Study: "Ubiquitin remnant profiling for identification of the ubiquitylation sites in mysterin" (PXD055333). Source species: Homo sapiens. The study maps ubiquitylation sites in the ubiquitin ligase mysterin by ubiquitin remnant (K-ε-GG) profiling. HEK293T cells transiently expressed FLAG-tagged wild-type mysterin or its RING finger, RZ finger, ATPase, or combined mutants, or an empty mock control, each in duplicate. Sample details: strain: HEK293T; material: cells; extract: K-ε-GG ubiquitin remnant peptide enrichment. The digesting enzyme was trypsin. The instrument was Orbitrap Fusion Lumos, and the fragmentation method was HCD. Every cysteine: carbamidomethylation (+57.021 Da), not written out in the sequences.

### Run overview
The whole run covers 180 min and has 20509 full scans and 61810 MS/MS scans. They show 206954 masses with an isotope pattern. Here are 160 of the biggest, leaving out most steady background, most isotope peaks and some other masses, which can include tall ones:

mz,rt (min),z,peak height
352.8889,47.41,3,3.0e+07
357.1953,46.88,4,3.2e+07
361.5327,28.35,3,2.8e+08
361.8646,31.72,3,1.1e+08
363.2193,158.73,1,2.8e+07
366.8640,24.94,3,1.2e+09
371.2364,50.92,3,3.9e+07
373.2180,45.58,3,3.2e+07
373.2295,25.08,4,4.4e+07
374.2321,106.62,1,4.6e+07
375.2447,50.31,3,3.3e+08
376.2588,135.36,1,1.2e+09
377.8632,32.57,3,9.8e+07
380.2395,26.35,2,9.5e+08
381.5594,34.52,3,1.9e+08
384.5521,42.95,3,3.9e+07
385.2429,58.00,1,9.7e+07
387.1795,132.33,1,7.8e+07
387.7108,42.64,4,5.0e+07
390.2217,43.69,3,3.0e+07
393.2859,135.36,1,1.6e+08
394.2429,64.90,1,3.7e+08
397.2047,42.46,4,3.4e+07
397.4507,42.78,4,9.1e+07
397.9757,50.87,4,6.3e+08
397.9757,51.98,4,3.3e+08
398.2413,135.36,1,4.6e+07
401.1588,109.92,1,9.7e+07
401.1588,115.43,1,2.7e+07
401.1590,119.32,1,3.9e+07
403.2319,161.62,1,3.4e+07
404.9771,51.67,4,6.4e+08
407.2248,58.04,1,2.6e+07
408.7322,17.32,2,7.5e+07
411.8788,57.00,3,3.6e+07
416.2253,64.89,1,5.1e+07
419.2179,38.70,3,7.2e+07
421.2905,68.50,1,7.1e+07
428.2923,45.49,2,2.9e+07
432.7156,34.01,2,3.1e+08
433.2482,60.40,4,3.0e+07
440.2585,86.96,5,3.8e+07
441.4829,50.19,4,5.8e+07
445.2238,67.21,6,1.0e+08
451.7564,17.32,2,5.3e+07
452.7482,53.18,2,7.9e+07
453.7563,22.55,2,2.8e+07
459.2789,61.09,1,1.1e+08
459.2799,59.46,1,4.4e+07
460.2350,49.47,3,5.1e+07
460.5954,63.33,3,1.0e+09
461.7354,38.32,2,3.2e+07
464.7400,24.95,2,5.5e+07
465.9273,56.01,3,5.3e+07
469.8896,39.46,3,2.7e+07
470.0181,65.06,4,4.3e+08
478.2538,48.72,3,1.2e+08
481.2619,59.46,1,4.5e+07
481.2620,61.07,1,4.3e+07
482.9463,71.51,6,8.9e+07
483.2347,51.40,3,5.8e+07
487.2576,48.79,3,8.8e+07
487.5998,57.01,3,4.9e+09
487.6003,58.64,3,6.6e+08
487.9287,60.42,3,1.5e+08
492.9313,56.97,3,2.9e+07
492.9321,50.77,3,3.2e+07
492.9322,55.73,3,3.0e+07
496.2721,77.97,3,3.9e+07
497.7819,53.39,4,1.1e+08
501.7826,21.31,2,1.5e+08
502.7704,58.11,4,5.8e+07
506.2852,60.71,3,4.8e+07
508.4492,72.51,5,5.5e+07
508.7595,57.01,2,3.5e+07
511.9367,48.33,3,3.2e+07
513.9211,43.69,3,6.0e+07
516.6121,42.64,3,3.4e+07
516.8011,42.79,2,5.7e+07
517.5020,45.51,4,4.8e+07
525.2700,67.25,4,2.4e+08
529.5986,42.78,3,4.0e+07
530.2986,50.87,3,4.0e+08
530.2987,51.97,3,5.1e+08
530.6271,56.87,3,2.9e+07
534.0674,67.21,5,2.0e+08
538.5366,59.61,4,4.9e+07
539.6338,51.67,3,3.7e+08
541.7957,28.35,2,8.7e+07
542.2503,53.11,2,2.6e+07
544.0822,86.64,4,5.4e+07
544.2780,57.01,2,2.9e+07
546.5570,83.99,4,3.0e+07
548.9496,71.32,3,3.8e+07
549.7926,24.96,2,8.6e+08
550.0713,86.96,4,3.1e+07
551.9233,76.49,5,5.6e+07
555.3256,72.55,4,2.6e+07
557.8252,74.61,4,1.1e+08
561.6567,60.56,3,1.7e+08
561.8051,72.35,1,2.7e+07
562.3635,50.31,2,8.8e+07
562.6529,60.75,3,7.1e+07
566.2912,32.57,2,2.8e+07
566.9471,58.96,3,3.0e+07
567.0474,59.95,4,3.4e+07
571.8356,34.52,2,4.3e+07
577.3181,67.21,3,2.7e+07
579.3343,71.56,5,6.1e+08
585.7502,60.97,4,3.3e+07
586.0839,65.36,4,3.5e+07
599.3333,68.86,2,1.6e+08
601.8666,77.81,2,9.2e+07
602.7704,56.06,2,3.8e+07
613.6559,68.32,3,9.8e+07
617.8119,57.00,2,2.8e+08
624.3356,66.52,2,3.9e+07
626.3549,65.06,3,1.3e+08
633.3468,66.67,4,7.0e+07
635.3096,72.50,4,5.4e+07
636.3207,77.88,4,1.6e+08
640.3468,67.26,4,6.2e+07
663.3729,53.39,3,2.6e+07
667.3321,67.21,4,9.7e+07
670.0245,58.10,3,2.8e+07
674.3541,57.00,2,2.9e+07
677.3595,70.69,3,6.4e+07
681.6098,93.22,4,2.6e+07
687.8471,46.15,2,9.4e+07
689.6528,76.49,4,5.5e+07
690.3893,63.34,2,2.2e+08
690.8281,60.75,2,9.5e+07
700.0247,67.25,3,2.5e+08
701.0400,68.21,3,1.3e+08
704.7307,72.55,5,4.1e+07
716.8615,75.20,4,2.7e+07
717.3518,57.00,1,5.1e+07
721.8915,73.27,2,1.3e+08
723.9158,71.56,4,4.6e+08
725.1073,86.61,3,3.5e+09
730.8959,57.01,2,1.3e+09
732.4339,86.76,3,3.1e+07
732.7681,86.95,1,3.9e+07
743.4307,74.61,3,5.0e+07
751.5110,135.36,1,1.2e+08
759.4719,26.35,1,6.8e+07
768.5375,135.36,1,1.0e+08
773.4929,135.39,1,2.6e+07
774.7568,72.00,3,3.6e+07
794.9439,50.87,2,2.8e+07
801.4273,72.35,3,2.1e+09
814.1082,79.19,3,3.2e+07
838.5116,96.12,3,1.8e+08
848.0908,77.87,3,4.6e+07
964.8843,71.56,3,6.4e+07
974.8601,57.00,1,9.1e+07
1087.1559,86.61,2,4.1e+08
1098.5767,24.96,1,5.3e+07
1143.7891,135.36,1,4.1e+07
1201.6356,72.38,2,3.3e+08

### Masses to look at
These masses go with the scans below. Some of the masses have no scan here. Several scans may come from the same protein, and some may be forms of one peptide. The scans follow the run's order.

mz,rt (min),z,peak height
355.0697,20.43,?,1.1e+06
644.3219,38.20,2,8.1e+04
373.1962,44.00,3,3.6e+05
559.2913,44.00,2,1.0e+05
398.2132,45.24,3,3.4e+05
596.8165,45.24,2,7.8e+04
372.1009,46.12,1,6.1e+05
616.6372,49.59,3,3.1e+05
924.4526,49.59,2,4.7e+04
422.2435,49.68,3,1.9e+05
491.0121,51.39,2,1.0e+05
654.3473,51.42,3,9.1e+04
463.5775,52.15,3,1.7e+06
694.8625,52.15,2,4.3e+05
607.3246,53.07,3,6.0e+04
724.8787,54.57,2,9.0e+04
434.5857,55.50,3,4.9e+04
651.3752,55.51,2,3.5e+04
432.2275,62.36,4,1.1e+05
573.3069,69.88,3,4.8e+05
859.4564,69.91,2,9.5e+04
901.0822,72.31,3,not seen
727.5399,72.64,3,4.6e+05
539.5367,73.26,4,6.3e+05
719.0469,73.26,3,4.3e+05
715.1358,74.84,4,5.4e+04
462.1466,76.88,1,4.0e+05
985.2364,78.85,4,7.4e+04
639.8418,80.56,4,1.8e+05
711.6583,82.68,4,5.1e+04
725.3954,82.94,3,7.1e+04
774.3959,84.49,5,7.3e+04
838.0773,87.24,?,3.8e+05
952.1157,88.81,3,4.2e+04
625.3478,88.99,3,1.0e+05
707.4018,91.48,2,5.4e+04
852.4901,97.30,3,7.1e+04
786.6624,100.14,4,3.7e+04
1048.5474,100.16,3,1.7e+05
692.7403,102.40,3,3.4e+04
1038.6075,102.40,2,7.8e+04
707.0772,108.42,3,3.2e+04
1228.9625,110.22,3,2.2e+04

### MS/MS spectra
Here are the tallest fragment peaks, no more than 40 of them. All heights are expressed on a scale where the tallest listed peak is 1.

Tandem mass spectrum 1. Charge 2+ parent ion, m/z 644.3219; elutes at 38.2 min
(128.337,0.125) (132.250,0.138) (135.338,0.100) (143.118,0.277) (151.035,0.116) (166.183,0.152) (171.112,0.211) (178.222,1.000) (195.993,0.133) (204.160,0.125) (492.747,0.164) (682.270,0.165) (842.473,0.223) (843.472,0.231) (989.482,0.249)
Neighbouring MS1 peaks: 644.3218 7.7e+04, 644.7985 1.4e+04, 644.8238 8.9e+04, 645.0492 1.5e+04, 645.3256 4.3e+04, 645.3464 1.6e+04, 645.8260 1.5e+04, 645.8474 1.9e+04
Interpreted peaks:
143.118 a2
843.472 y6 isotope
842.473 y6
171.112 b2
492.747 y7-H2O++
Ranking:
#1 AVDCPENIK[GG]K [tentative]
From: Serine/threonine-protein kinase Chk1 (CHEK1, O14757), if the peptide is right

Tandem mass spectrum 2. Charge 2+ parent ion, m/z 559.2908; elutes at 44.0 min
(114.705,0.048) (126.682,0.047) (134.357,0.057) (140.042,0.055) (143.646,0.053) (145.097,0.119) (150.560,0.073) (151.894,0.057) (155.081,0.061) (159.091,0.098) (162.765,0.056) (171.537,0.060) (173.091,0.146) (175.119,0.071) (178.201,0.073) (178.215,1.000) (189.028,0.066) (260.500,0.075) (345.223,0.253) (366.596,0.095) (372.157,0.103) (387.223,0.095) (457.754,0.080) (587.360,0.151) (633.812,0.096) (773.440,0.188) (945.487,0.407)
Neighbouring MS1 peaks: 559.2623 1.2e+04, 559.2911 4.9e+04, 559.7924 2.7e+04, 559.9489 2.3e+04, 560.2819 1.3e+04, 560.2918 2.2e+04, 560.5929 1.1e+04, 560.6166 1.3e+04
Interpreted peaks:
945.487 y7
345.223 y3
773.440 y5
587.360 y4
173.091 b2
145.097 a2
159.091 Imm-W
387.223 y5++
175.119 y1
155.081 b2-H2O
Ranking:
#1 ATGDWK[GG]GLR [firm]
From: Large ribosomal subunit protein uL11 (RPL12, P30050)

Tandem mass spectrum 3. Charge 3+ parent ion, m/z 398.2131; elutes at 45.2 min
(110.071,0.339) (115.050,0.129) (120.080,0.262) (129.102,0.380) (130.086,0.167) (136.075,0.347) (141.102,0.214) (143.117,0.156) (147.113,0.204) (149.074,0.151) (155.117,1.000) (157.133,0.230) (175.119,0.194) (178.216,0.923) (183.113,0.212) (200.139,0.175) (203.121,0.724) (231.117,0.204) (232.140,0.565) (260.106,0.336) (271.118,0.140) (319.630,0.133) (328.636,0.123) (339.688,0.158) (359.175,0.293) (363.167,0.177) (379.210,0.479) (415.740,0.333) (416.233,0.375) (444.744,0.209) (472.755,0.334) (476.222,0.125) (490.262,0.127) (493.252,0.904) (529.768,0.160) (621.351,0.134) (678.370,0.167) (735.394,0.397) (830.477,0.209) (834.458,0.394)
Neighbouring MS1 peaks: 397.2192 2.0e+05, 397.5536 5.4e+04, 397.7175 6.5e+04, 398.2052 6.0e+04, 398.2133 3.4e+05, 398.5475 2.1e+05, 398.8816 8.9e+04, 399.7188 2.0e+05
Interpreted peaks:
493.252 y4
203.121 a2
232.140 y2
379.210 y3
735.394 y5
834.458 y6
359.175 b3
120.080 Imm-F
231.117 b2
175.119 y1
476.222 y4-NH3
Ranking:
#1 VMQVK[GG]NFGR [firm]
From: Microfibrillar-associated protein 1 (MFAP1, P55081)

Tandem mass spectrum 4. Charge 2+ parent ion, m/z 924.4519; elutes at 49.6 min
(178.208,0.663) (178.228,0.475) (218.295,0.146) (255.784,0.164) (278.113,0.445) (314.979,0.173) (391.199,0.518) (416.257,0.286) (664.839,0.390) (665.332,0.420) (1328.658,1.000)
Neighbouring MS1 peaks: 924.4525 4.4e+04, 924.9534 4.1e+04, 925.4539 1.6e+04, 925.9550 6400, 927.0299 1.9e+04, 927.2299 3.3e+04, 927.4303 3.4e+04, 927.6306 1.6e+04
Interpreted peaks:
1328.658 y11
391.199 b3
278.113 b2
664.839 y11++
416.257 y4
Ranking:
#1 NYLEPGK[GG]ECVQPATK [good]
From: Sarcoplasmic/endoplasmic reticulum calcium ATPase 2 (ATP2A2, P16615)

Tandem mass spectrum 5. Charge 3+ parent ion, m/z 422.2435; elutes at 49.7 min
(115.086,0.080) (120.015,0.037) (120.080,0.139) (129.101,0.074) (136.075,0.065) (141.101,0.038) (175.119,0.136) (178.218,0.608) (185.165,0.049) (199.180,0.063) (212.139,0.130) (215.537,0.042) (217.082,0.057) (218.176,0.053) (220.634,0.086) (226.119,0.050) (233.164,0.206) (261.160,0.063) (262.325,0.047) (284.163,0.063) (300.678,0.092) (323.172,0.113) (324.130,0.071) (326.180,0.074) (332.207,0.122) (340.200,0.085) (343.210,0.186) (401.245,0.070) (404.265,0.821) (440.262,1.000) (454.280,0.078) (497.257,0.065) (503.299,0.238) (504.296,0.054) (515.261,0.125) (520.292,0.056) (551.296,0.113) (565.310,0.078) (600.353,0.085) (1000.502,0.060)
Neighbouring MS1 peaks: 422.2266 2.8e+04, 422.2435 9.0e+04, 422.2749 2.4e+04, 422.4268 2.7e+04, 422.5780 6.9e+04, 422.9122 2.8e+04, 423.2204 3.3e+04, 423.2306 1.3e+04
Interpreted peaks:
440.262 y4
503.299 b3
233.164 a2
343.210 y3
120.080 Imm-F
175.119 y1
551.296 y5-NH3
323.172 int(PPQ)
300.678 b4++
220.634 y4++
340.200 b5-H2O++
600.353 b4
565.310 int(K[GG]PPQ)
326.180 y3-NH3
261.160 b2
226.119 int(PQ)
Ranking:
#1 LFK[GG]PPQPPAR [firm]
From: Eukaryotic translation initiation factor 3 subunit H (EIF3H, O15372)

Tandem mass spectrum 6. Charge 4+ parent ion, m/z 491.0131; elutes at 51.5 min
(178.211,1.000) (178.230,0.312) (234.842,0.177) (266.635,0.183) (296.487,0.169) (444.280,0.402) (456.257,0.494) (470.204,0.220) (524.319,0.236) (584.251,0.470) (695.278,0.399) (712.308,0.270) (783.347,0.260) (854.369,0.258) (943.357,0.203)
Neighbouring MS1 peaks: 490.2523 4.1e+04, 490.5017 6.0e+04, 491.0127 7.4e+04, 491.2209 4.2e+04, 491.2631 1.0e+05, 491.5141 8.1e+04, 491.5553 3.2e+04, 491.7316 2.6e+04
Interpreted peaks:
584.251 y4
695.278 y5-NH3
712.308 y5
783.347 y6
524.319 int(PK[GG]IA)
470.204 y3
Ranking:
#1 QKLDPK[GG]IAVAAQNCYK [tentative]
#2 QK[GG]LDPKIAVAAQNCYK [tentative]
From: Triosephosphate isomerase (TPI1, P60174)

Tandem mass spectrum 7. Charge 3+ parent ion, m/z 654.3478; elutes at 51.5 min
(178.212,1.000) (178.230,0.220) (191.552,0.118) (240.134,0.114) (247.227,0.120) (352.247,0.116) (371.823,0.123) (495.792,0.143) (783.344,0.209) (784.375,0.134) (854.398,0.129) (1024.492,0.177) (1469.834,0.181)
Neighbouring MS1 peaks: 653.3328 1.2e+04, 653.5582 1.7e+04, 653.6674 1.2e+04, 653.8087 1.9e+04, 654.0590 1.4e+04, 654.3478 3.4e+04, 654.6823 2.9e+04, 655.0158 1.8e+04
Interpreted peaks:
783.344 y6
1024.492 y9
495.792 b8-H2O++
854.398 y7
240.134 b2-NH3
Ranking:
#1 QKLDPK[GG]IAVAAQNCYK [tentative]
#2 QK[GG]LDPKIAVAAQNCYK [speculative]
From: Triosephosphate isomerase (TPI1, P60174), if the peptide is right

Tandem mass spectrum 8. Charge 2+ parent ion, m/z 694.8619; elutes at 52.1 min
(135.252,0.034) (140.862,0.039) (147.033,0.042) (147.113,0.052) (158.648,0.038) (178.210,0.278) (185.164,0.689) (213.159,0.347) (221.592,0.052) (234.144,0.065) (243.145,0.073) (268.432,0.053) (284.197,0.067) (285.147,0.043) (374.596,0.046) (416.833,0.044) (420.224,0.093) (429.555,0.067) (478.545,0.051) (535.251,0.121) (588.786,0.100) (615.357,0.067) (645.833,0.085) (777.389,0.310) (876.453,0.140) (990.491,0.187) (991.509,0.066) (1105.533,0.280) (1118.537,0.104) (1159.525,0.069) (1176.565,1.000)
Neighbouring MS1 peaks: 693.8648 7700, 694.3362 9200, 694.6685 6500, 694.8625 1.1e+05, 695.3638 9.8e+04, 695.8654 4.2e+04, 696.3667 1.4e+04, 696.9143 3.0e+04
Interpreted peaks:
1176.565 y9
185.164 a2
213.159 b2
777.389 y5
1105.533 y8
876.453 y6
535.251 y4
588.786 y9++
420.224 y3
284.197 b3
234.144 y2
147.113 y1
Ranking:
#1 VIADNVK[GG]DWSK [firm]
From: Triosephosphate isomerase (TPI1, P60174)

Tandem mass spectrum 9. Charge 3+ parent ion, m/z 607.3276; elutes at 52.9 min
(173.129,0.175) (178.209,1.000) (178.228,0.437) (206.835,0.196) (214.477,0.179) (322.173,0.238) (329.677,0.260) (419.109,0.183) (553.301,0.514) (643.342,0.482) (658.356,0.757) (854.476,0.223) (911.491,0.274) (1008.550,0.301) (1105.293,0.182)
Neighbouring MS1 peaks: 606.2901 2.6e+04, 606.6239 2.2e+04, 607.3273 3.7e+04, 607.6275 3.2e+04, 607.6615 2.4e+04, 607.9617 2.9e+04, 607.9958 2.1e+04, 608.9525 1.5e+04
Interpreted peaks:
658.356 y6
553.301 y11++
1008.550 y10
911.491 y9
329.677 y6++
854.476 y8
173.129 a2
Ranking:
#1 SLGK[GG]GSAPPGPVPEGSIR [good]
From: Glutathione S-transferase omega-1 (GSTO1, P78417)

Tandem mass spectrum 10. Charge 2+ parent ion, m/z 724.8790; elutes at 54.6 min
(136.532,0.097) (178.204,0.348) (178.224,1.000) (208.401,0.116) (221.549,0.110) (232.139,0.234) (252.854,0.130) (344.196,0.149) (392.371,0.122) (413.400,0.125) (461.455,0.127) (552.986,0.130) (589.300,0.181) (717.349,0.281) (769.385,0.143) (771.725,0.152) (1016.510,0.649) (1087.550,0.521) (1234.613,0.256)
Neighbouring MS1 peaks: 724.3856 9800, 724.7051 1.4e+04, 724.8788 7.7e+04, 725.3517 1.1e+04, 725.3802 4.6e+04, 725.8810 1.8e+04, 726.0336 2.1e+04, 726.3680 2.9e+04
Interpreted peaks: no ion series assigned
Ranking: unidentified

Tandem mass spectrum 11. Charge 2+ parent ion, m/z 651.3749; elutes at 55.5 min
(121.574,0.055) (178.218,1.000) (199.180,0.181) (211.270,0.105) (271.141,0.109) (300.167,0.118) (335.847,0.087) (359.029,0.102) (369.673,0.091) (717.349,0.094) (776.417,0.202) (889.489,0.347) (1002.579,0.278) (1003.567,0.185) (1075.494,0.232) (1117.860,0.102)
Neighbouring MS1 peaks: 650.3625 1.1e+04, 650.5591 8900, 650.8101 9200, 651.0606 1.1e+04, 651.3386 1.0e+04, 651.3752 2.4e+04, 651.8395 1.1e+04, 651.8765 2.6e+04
Interpreted peaks:
889.489 y8
1002.579 y9
776.417 y7
300.167 b2
Ranking:
#1 GK[GG]LIDIVSSQK [good]
From: Serine/threonine-protein kinase Chk1 (CHEK1, O14757)

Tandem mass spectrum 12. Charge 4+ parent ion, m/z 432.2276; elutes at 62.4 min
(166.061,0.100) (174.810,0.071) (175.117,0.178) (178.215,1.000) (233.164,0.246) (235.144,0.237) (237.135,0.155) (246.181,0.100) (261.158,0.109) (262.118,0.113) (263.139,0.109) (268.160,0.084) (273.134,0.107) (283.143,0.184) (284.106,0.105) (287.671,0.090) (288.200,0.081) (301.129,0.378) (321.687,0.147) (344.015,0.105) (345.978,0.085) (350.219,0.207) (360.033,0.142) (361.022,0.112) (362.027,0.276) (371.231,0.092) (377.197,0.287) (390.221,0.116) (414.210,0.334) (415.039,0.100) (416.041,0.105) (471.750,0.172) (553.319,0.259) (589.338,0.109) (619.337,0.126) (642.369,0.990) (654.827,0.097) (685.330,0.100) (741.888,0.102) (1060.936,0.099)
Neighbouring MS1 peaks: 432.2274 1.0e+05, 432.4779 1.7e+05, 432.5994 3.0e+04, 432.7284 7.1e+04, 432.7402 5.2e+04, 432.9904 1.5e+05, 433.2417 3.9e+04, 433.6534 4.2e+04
Interpreted peaks:
642.369 y5
233.164 a2
175.117 y1
471.750 y7++
321.687 y5++
390.221 y6++
261.158 b2
685.330 b5
Ranking:
#1 FIFNYVYHPK[GG]GAR [firm]
From: Polycomb protein SUZ12 (SUZ12, Q15022)

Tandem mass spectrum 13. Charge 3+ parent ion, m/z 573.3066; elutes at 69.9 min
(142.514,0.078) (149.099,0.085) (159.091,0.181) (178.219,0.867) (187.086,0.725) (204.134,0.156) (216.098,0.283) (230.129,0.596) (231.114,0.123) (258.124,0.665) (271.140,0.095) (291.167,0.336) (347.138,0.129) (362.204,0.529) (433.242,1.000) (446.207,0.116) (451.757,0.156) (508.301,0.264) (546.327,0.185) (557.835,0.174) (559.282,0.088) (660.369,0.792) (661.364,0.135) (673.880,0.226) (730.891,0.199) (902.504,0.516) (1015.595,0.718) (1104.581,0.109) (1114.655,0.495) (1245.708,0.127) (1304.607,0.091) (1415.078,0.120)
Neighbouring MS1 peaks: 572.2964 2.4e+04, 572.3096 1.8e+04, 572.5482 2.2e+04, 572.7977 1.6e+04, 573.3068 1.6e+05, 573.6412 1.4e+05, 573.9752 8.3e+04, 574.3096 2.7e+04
Interpreted peaks:
433.242 y5
660.369 y7
1015.595 y9
258.124 b2
230.129 a2
362.204 y4
902.504 y8
1114.655 y10
291.167 y3
216.098 int(NT)
508.301 y9++
673.880 y12++
730.891 y13++
546.327 y6
159.091 Imm-W
557.835 y10++
451.757 y8++
204.134 y2
347.138 int(NTM)
1245.708 y11
446.207 int(NTMV)
Ranking:
#1 AWNTMVLK[GG]NIAASGK [firm]
From: Glycogen phosphorylase, liver form (PYGL, P06737)

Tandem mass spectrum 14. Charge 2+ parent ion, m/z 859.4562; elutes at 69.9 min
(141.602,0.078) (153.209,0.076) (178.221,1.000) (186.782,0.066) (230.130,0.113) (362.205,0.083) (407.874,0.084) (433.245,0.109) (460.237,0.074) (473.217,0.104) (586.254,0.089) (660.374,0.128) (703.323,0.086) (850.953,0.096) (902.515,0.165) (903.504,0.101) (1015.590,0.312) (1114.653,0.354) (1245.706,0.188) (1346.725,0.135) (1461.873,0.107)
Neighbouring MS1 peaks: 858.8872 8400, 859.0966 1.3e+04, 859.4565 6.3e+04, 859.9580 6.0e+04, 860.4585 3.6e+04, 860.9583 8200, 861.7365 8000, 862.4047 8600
Same neutral mass as scan 13, at another charge and at about the same time. Shared peaks include that scan's y4, y5, y7, y8, y9, y10 and y11.
Interpreted peaks:
1114.653 y10
1015.590 y9
1245.706 y11
902.515 y8
1346.725 y12
660.374 y7
230.130 a2
433.245 y5
473.217 b4
850.953 precursor-NH3++
586.254 b5-H2O
703.323 b6
362.205 y4
Ranking:
#1 AWNTMVLK[GG]NIAASGK [firm]
From: Glycogen phosphorylase, liver form (PYGL, P06737)

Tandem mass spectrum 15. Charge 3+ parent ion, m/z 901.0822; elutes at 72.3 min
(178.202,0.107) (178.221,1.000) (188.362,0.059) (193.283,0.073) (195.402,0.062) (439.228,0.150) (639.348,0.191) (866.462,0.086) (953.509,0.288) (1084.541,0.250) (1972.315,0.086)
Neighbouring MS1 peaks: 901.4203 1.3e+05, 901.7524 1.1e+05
Interpreted peaks:
953.509 y8
1084.541 b9
639.348 y5
439.228 y3
866.462 y7
Ranking:
#1 GK[GG]LIEAEDNMNCQMSNITVTYR [tentative]
From: Small nuclear ribonucleoprotein Sm D3 (SNRPD3, P62318), if the peptide is right

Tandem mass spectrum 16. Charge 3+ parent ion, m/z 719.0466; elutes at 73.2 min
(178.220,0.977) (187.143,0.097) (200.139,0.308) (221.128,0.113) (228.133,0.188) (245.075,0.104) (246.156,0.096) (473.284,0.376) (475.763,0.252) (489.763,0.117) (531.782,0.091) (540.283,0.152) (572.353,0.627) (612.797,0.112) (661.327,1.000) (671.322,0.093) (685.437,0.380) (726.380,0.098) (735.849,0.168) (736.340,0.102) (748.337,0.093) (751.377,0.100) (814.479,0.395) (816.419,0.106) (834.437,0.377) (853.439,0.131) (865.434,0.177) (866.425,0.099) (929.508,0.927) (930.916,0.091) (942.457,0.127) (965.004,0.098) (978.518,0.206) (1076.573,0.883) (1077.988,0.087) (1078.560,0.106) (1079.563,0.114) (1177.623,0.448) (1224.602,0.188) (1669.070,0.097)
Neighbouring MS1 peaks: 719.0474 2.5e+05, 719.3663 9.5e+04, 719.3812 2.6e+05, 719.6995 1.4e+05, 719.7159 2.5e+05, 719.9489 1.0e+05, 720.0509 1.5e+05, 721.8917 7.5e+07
Interpreted peaks:
929.508 y8
1076.573 y9
572.353 y5
1177.623 y10
814.479 y7
685.437 y6
834.437 y15-H2O++
473.284 y4
200.139 a2
978.518 b8
228.133 b2
865.434 b7
735.849 b12++
540.283 b9++
489.763 b8++
1079.563 b9
245.075 int(DE)
751.377 b6
246.156 y2
Ranking:
#1 NIK[GG]HSGNITFDEIVNIAR [firm]
From: Large ribosomal subunit protein uL11 (RPL12, P30050)

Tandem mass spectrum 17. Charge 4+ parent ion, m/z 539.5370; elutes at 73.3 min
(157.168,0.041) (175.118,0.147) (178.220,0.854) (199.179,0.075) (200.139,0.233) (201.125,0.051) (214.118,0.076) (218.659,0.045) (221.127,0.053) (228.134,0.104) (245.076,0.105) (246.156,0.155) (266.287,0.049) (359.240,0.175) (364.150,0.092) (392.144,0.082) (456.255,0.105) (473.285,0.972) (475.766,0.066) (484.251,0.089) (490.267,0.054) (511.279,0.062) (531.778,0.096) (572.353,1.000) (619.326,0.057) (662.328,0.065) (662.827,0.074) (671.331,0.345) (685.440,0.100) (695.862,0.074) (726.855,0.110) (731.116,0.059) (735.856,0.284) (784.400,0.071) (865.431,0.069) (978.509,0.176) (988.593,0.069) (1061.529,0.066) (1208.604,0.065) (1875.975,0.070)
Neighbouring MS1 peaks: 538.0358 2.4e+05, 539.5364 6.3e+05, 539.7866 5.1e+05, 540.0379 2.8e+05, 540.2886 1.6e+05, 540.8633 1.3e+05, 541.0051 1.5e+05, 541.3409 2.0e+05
Same neutral mass as scan 16, at another charge and at about the same time. Shared peaks include scan 16's b2, b7, b8, b12++, y2, y4, y5 and y6.
Interpreted peaks:
572.353 y5
473.285 y4
671.331 b11++
735.856 b12++
200.139 a2
978.509 b8
359.240 y3
246.156 y2
175.118 y1
726.855 b12-H2O++
245.076 int(DE)
456.255 y4-NH3
228.134 b2
685.440 y6
531.778 b9-NH3++
364.150 int(TFD)
392.144 int(FDE)
214.118 int(VN)
662.827 b11-NH3++
865.431 b7
1208.604 b10-H2O
662.328 b11-H2O++
Ranking:
#1 NIK[GG]HSGNITFDEIVNIAR [firm]
From: Large ribosomal subunit protein uL11 (RPL12, P30050)

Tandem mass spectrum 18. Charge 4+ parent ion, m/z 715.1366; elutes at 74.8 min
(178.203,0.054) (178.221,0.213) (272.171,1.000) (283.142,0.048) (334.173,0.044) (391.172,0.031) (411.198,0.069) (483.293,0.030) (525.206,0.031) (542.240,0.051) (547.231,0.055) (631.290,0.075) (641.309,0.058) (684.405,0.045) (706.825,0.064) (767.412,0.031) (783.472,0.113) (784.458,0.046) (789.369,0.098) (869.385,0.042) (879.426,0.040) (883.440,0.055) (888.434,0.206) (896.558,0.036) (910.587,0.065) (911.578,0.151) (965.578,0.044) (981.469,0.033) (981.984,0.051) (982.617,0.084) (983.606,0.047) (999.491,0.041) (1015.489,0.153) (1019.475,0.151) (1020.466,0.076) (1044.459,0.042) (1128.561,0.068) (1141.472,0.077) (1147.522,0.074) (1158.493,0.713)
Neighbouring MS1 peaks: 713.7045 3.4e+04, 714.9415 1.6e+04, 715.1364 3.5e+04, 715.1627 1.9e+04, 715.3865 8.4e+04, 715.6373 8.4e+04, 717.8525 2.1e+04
Interpreted peaks:
888.434 y14++
1015.489 y7
783.472 b8
1128.561 y8
983.606 b10
684.405 b7
965.578 b10-H2O
879.426 y14-H2O++
896.558 b9
483.293 b10-H2O++
Ranking:
#1 KGLINTGVLSVGADQYLLPK[GG]DYHNK [tentative]
#2 KGLINTGVLSVGADQYLLPKDYHNK[GG] [speculative]
From: Lysine-specific histone demethylase 2 (KDM1B, Q8NB78)

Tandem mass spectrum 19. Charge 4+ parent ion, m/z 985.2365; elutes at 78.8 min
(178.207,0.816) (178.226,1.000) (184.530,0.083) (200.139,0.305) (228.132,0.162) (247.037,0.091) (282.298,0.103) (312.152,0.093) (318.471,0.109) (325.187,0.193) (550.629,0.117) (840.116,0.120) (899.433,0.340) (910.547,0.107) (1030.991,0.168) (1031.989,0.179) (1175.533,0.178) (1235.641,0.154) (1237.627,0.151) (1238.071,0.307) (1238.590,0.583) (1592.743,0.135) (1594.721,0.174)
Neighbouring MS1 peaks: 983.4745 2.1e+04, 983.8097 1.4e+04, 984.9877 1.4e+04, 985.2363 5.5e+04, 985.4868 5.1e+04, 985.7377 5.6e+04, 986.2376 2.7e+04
Interpreted peaks:
899.433 y8
1238.071 y23++
200.139 a2
325.187 b3
1175.533 y10
228.132 b2
Ranking:
#1 QVPLNPDLNQTK[GG]PGNFPSLAVSSNEFEPSNSHMVK picked at isotope +1 [tentative]
From: Polycomb protein SUZ12 (SUZ12, Q15022), if the peptide is right

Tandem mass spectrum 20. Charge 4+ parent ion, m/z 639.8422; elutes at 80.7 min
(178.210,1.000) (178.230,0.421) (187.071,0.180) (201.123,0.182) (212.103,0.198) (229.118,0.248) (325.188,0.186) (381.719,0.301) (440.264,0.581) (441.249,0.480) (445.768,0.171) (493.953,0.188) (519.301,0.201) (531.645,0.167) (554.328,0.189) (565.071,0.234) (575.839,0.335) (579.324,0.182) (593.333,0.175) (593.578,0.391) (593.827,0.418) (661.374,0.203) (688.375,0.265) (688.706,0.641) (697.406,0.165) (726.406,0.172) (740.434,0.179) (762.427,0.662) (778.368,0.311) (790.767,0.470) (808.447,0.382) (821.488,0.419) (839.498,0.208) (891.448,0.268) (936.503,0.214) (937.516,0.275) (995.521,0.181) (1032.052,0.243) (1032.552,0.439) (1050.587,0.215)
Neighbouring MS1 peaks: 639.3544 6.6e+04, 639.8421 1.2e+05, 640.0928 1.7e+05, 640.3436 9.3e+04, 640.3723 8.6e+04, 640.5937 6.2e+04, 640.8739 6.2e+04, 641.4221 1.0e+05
Interpreted peaks:
762.427 y7
688.706 y17+++ isotope
440.264 y4
790.767 y20+++
1032.552 y17++ isotope
575.839 y10++
381.719 y7++
688.375 y17+++
1032.052 y17++
519.301 y9++
493.953 y12+++
187.071 b2
740.434 y12++
445.768 y8++
531.645 y13+++
Ranking:
#1 GEPPLPEEDLSK[GG]LFKPPQPPAR [good]
From: Eukaryotic translation initiation factor 3 subunit H (EIF3H, O15372)

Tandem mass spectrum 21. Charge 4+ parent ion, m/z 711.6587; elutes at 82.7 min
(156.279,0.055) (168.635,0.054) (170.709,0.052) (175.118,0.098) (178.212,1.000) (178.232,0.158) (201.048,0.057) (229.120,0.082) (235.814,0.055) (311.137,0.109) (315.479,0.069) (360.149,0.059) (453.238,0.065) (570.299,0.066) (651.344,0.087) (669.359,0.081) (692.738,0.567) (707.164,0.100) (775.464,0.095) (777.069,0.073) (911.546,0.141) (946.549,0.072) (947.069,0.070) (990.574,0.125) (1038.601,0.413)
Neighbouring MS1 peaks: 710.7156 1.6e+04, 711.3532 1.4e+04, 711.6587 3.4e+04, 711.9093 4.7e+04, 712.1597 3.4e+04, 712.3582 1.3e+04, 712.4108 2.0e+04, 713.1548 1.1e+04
Interpreted peaks:
692.738 y18+++
1038.601 y18++
311.137 b3-NH3
707.164 precursor-H2O++++
175.118 y1
775.464 y12++
651.344 b6-H2O
229.120 int(EV)
669.359 b6
Ranking:
#1 QAQIEVVPSASALIIKALK[GG]EPPRDR [tentative]
#2 QAQIEVVPSASALIIK[GG]ALKEPPRDR [tentative]
From: Large ribosomal subunit protein uL11 (RPL12, P30050)

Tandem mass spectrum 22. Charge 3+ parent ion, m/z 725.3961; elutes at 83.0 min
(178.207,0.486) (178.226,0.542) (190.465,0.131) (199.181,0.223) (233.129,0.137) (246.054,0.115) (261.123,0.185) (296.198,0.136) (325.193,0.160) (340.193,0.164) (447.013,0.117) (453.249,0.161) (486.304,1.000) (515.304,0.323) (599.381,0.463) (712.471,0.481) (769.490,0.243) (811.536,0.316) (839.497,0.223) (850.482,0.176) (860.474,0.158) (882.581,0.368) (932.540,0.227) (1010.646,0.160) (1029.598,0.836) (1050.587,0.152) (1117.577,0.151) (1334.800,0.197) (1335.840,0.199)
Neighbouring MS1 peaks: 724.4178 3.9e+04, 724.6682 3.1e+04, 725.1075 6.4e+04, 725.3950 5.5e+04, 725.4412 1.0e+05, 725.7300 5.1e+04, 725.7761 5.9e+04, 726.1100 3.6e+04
Interpreted peaks:
1029.598 y9
599.381 y5
515.304 y9++
769.490 y7
932.540 y8
199.181 a2
Ranking:
#1 LLNK[GG]MCGTLPYVAPELLK [tentative]
From: Serine/threonine-protein kinase Chk1 (CHEK1, O14757), if the peptide is right

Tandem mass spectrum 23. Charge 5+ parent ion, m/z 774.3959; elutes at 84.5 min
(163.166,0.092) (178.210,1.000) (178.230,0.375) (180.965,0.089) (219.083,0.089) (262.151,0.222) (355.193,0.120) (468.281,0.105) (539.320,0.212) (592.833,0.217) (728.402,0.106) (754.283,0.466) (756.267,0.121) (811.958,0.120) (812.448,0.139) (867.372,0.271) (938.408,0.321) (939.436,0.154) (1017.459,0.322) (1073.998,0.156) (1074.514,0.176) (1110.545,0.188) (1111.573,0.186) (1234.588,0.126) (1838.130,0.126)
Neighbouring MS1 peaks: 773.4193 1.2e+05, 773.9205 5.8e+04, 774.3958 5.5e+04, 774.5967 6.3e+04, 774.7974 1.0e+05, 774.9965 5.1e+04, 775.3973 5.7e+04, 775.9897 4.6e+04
Interpreted peaks:
754.283 y6
1017.459 y18++
938.408 y8
867.372 y7
262.151 y2
539.320 b6
1110.545 y32+++
1073.998 y19++
811.958 b18++
355.193 b4
468.281 int(PVSAL)
Ranking:
#1 APVSALPLAPNHLGGGAVVLGAESHASK[GG]DVAIDMMDSR [tentative]
From: Syntaxin-5 (STX5, Q13190), if the peptide is right

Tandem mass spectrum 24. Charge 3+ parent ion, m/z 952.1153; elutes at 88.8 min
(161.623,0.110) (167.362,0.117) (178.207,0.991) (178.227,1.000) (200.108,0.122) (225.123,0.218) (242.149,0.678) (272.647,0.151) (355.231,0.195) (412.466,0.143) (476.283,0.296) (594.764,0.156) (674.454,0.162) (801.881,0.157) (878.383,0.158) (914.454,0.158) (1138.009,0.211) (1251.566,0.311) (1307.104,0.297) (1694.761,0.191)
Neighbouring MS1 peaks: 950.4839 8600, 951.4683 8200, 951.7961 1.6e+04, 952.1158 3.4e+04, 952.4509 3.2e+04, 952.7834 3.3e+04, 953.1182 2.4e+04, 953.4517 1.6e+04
Interpreted peaks:
242.149 b2
1307.104 y21++
476.283 y3
225.123 b2-NH3
355.231 b3
1694.761 y13
914.454 b8-H2O
Ranking:
#1 LQLLDGEYEVAMQEMEECPISK[GG]K [tentative]
From: Polycomb protein SUZ12 (SUZ12, Q15022), if the peptide is right

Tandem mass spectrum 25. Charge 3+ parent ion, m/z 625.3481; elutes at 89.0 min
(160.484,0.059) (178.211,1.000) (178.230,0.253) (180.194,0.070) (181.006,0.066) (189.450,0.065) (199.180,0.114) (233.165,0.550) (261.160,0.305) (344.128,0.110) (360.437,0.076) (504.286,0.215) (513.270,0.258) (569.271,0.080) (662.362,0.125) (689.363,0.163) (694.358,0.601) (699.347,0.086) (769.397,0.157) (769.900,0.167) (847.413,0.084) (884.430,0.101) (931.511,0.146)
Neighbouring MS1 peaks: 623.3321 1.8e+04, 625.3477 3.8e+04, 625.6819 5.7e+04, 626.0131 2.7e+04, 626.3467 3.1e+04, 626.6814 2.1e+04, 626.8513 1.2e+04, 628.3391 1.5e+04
Interpreted peaks:
694.358 y11++
233.165 a2
261.160 b2
504.286 y4
689.363 y6
931.511 y7
662.362 y11-CH4SO++
344.128 int(PDM)
699.347 int(PDMLK[GG])
Ranking:
#1 FLILPDMLK[GG]NAPM[Oxidation]LK [good]
From: Small nuclear ribonucleoprotein Sm D3 (SNRPD3, P62318)

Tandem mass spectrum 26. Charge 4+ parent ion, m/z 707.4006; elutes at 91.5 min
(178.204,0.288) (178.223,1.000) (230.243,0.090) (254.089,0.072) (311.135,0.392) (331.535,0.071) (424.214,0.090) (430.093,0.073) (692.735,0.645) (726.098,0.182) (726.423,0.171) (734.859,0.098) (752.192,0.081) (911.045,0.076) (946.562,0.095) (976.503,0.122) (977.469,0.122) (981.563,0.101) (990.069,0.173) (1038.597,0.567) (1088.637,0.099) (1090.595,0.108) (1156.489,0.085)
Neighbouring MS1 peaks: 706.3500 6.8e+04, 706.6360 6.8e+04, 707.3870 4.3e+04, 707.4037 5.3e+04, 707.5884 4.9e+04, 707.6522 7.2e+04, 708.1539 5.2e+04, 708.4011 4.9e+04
Interpreted peaks:
692.735 y18+++
1038.597 y18++
311.135 b3
990.069 y17++
981.563 y17-NH3++
946.562 y16++
424.214 b4
911.045 y15++
Ranking:
#1 [Gln->pyro-Glu]-QAQIEVVPSASALIIKALK[GG]EPPRDR [tentative]
#2 [Gln->pyro-Glu]-QAQIEVVPSASALIIK[GG]ALKEPPRDR [speculative]
From: Large ribosomal subunit protein uL11 (RPL12, P30050)

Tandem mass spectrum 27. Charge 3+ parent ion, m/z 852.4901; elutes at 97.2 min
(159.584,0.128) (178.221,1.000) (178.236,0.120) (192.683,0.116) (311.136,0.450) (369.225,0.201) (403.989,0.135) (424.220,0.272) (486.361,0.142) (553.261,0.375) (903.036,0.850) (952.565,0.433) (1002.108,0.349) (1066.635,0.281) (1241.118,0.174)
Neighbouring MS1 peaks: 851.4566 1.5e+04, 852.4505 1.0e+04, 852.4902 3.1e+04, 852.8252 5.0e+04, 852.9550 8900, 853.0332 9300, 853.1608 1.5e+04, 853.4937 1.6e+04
Interpreted peaks:
903.036 y16++
311.136 b3
952.565 y17++
553.261 b5
1002.108 y18++
1066.635 y19++
424.220 b4
369.225 y3
Ranking:
#1 [Gln->pyro-Glu]-QAQIEVVPSASALIIKALK[GG]EPPR [tentative]
#2 [Gln->pyro-Glu]-QAQIEVVPSASALIIK[GG]ALKEPPR [tentative]
From: Large ribosomal subunit protein uL11 (RPL12, P30050)

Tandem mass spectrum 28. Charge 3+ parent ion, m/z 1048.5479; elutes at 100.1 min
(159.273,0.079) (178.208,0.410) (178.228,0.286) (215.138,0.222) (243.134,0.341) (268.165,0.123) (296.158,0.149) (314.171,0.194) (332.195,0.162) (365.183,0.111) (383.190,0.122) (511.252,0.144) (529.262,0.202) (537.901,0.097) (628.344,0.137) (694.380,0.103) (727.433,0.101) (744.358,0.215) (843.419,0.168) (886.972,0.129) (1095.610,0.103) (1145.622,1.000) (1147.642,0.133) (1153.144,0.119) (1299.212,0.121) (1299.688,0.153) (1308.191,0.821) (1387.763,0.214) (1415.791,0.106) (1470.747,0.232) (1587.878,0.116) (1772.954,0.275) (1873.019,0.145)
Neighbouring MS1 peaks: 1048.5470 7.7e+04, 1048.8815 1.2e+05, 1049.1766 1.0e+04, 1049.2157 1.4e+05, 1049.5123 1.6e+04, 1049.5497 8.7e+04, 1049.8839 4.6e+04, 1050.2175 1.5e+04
Interpreted peaks:
1145.622 y10
1308.191 y24++
243.134 b2
1772.954 y16
215.138 a2
1387.763 y11
529.262 b5
314.171 b3
332.195 y3
1299.688 y24-NH3++
296.158 b3-H2O
511.252 b5-H2O
383.190 b4-H2O
1587.878 y13
694.380 y11++
Ranking:
#1 ELASQPDVDGFLVGGASLK[GG]PEFVDIINAK [good]
From: Triosephosphate isomerase (TPI1, P60174)

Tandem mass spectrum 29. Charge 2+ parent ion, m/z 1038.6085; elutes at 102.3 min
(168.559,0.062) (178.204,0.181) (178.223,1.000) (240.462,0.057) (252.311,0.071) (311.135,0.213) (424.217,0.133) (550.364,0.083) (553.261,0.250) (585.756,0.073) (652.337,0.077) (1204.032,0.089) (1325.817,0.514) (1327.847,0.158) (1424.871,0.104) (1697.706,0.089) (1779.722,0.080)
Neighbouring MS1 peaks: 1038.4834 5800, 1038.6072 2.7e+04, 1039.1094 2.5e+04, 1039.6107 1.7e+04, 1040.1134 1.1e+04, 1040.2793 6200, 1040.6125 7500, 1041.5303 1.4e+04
Interpreted peaks:
1325.817 y12
553.261 b5
311.135 b3
424.217 b4
1424.871 y13
652.337 b6
Ranking:
#1 [Gln->pyro-Glu]-QAQIEVVPSASALIIK[GG]ALK [good]
#2 [Gln->pyro-Glu]-QAQIEVVPSASALIIKALK[GG] [speculative]
From: Large ribosomal subunit protein uL11 (RPL12, P30050)

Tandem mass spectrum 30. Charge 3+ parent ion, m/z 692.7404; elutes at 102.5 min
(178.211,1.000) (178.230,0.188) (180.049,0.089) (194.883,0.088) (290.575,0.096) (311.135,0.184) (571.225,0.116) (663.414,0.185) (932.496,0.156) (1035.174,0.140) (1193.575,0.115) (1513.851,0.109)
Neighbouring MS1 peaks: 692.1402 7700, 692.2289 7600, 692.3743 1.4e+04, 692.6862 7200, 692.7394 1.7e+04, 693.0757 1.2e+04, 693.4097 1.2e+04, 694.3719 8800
Interpreted peaks:
663.414 y12++
311.135 b3
Ranking:
#1 [Gln->pyro-Glu]-QAQIEVVPSASALIIK[GG]ALK [tentative]
#2 [Gln->pyro-Glu]-QAQIEVVPSASALIIKALK[GG] [speculative]
From: Large ribosomal subunit protein uL11 (RPL12, P30050), if the peptide is right

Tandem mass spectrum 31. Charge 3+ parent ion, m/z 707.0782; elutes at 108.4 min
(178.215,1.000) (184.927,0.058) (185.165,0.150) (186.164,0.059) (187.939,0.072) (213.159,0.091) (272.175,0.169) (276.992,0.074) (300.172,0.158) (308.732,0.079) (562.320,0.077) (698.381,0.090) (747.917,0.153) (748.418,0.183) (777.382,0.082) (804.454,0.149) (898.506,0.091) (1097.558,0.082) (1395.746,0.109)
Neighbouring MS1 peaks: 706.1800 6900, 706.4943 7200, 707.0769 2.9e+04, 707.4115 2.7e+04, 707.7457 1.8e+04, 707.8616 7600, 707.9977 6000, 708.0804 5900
Interpreted peaks:
748.418 y13++ isotope
272.175 y2
747.917 y13++
185.165 a2
804.454 y14++
1395.746 y12
213.159 b2
698.381 y12++
Ranking:
#1 VLLWLVGLQNVFSHQLPR [good]
From: Histone acetyltransferase KAT2A (KAT2A, Q92830)

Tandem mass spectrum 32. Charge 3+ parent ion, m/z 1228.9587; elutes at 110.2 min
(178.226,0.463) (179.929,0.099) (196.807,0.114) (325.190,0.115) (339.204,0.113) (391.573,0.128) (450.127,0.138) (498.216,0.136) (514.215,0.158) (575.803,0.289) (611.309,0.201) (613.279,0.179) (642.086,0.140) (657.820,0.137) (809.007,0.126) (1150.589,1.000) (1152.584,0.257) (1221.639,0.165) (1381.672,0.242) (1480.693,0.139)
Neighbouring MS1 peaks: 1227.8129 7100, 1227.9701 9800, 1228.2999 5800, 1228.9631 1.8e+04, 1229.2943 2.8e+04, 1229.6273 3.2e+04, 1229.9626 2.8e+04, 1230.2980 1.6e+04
Interpreted peaks:
1150.589 y10
575.803 y10++
1381.672 y12
611.309 b6
1221.639 y11
514.215 int(PADTE)
498.216 b5
Ranking:
#1 [Gln->pyro-Glu]-QSLGELIGTLNAAK[GG]VPADTEVVCAPPTAYIDFAR [tentative]
From: Triosephosphate isomerase (TPI1, P60174), if the peptide is right

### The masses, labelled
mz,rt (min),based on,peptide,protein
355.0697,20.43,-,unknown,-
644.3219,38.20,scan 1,AVDCPENIK[GG]K (uncertain),"CHEK1, if the peptide is right"
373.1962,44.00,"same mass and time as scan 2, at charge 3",ATGDWK[GG]GLR,RPL12
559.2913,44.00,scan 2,ATGDWK[GG]GLR,RPL12
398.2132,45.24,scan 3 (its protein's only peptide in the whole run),VMQVK[GG]NFGR,MFAP1 (rests on one peptide)
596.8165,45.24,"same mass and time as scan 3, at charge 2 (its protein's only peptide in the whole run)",VMQVK[GG]NFGR,MFAP1 (rests on one peptide)
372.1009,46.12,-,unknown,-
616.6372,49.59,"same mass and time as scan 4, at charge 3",NYLEPGK[GG]ECVQPATK,ATP2A2
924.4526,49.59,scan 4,NYLEPGK[GG]ECVQPATK,ATP2A2
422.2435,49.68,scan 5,LFK[GG]PPQPPAR,EIF3H
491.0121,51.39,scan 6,QKLDPK[GG]IAVAAQNCYK (site uncertain),TPI1
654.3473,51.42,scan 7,QKLDPK[GG]IAVAAQNCYK (uncertain),"TPI1, if the peptide is right"
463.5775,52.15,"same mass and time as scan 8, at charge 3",VIADNVK[GG]DWSK,TPI1
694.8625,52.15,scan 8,VIADNVK[GG]DWSK,TPI1
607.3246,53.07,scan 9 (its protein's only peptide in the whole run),SLGK[GG]GSAPPGPVPEGSIR,GSTO1 (rests on one peptide)
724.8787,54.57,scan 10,unknown,-
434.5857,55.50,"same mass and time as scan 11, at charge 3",GK[GG]LIDIVSSQK,CHEK1
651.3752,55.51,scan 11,GK[GG]LIDIVSSQK,CHEK1
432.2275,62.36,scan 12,FIFNYVYHPK[GG]GAR,SUZ12
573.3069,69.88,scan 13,AWNTMVLK[GG]NIAASGK,PYGL
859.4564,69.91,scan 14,AWNTMVLK[GG]NIAASGK,PYGL
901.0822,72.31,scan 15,GK[GG]LIEAEDNMNCQMSNITVTYR (uncertain),"SNRPD3, if the peptide is right"
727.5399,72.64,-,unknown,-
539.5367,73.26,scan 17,NIK[GG]HSGNITFDEIVNIAR,RPL12
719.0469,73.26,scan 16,NIK[GG]HSGNITFDEIVNIAR,RPL12
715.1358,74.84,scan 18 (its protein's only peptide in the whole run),KGLINTGVLSVGADQYLLPK[GG]DYHNK (site uncertain),KDM1B (rests on one peptide)
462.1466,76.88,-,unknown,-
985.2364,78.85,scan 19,QVPLNPDLNQTK[GG]PGNFPSLAVSSNEFEPSNSHMVK picked at isotope +1 (uncertain),"SUZ12, if the peptide is right"
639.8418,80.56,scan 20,GEPPLPEEDLSK[GG]LFKPPQPPAR,EIF3H
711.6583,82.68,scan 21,QAQIEVVPSASALIIKALK[GG]EPPRDR (site uncertain),RPL12
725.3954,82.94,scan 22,LLNK[GG]MCGTLPYVAPELLK (uncertain),"CHEK1, if the peptide is right"
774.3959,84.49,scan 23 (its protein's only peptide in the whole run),APVSALPLAPNHLGGGAVVLGAESHASK[GG]DVAIDMMDSR (uncertain),"STX5, if the peptide is right (rests on one peptide)"
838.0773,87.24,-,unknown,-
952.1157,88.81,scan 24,LQLLDGEYEVAMQEMEECPISK[GG]K (uncertain),"SUZ12, if the peptide is right"
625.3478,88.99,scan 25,FLILPDMLK[GG]NAPM[Oxidation]LK,SNRPD3
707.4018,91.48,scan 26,[Gln->pyro-Glu]-QAQIEVVPSASALIIKALK[GG]EPPRDR (site uncertain),RPL12
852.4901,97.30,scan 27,[Gln->pyro-Glu]-QAQIEVVPSASALIIKALK[GG]EPPR (site uncertain),RPL12
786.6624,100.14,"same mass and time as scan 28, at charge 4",ELASQPDVDGFLVGGASLK[GG]PEFVDIINAK,TPI1
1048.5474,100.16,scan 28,ELASQPDVDGFLVGGASLK[GG]PEFVDIINAK,TPI1
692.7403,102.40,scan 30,[Gln->pyro-Glu]-QAQIEVVPSASALIIK[GG]ALK (only a guess),"RPL12, if the peptide is right"
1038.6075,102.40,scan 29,[Gln->pyro-Glu]-QAQIEVVPSASALIIK[GG]ALK (site uncertain),RPL12
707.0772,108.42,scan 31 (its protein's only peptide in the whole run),VLLWLVGLQNVFSHQLPR,KAT2A (rests on one peptide)
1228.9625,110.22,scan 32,[Gln->pyro-Glu]-QSLGELIGTLNAAK[GG]VPADTEVVCAPPTAYIDFAR (uncertain),"TPI1, if the peptide is right"

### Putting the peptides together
- Scans 2, 16, 17, 21, 26, 27 and 29: 5 peptides of Large ribosomal subunit protein uL11 (RPL12, P30050). These scans cover residues 49-57, 68-92 and 97-114 of its 165 residues. Scan 30 may belong here too.
- Scans 5 and 20: 2 peptides of Eukaryotic translation initiation factor 3 subunit H (EIF3H, O15372). These scans cover residues 292-313 of its 352 residues.
- Scans 6, 8 and 28: 3 peptides of Triosephosphate isomerase (TPI1, P60174). These scans cover residues 54-69, 150-160 and 220-248 of its 249 residues. Scans 7 and 32 may belong here too.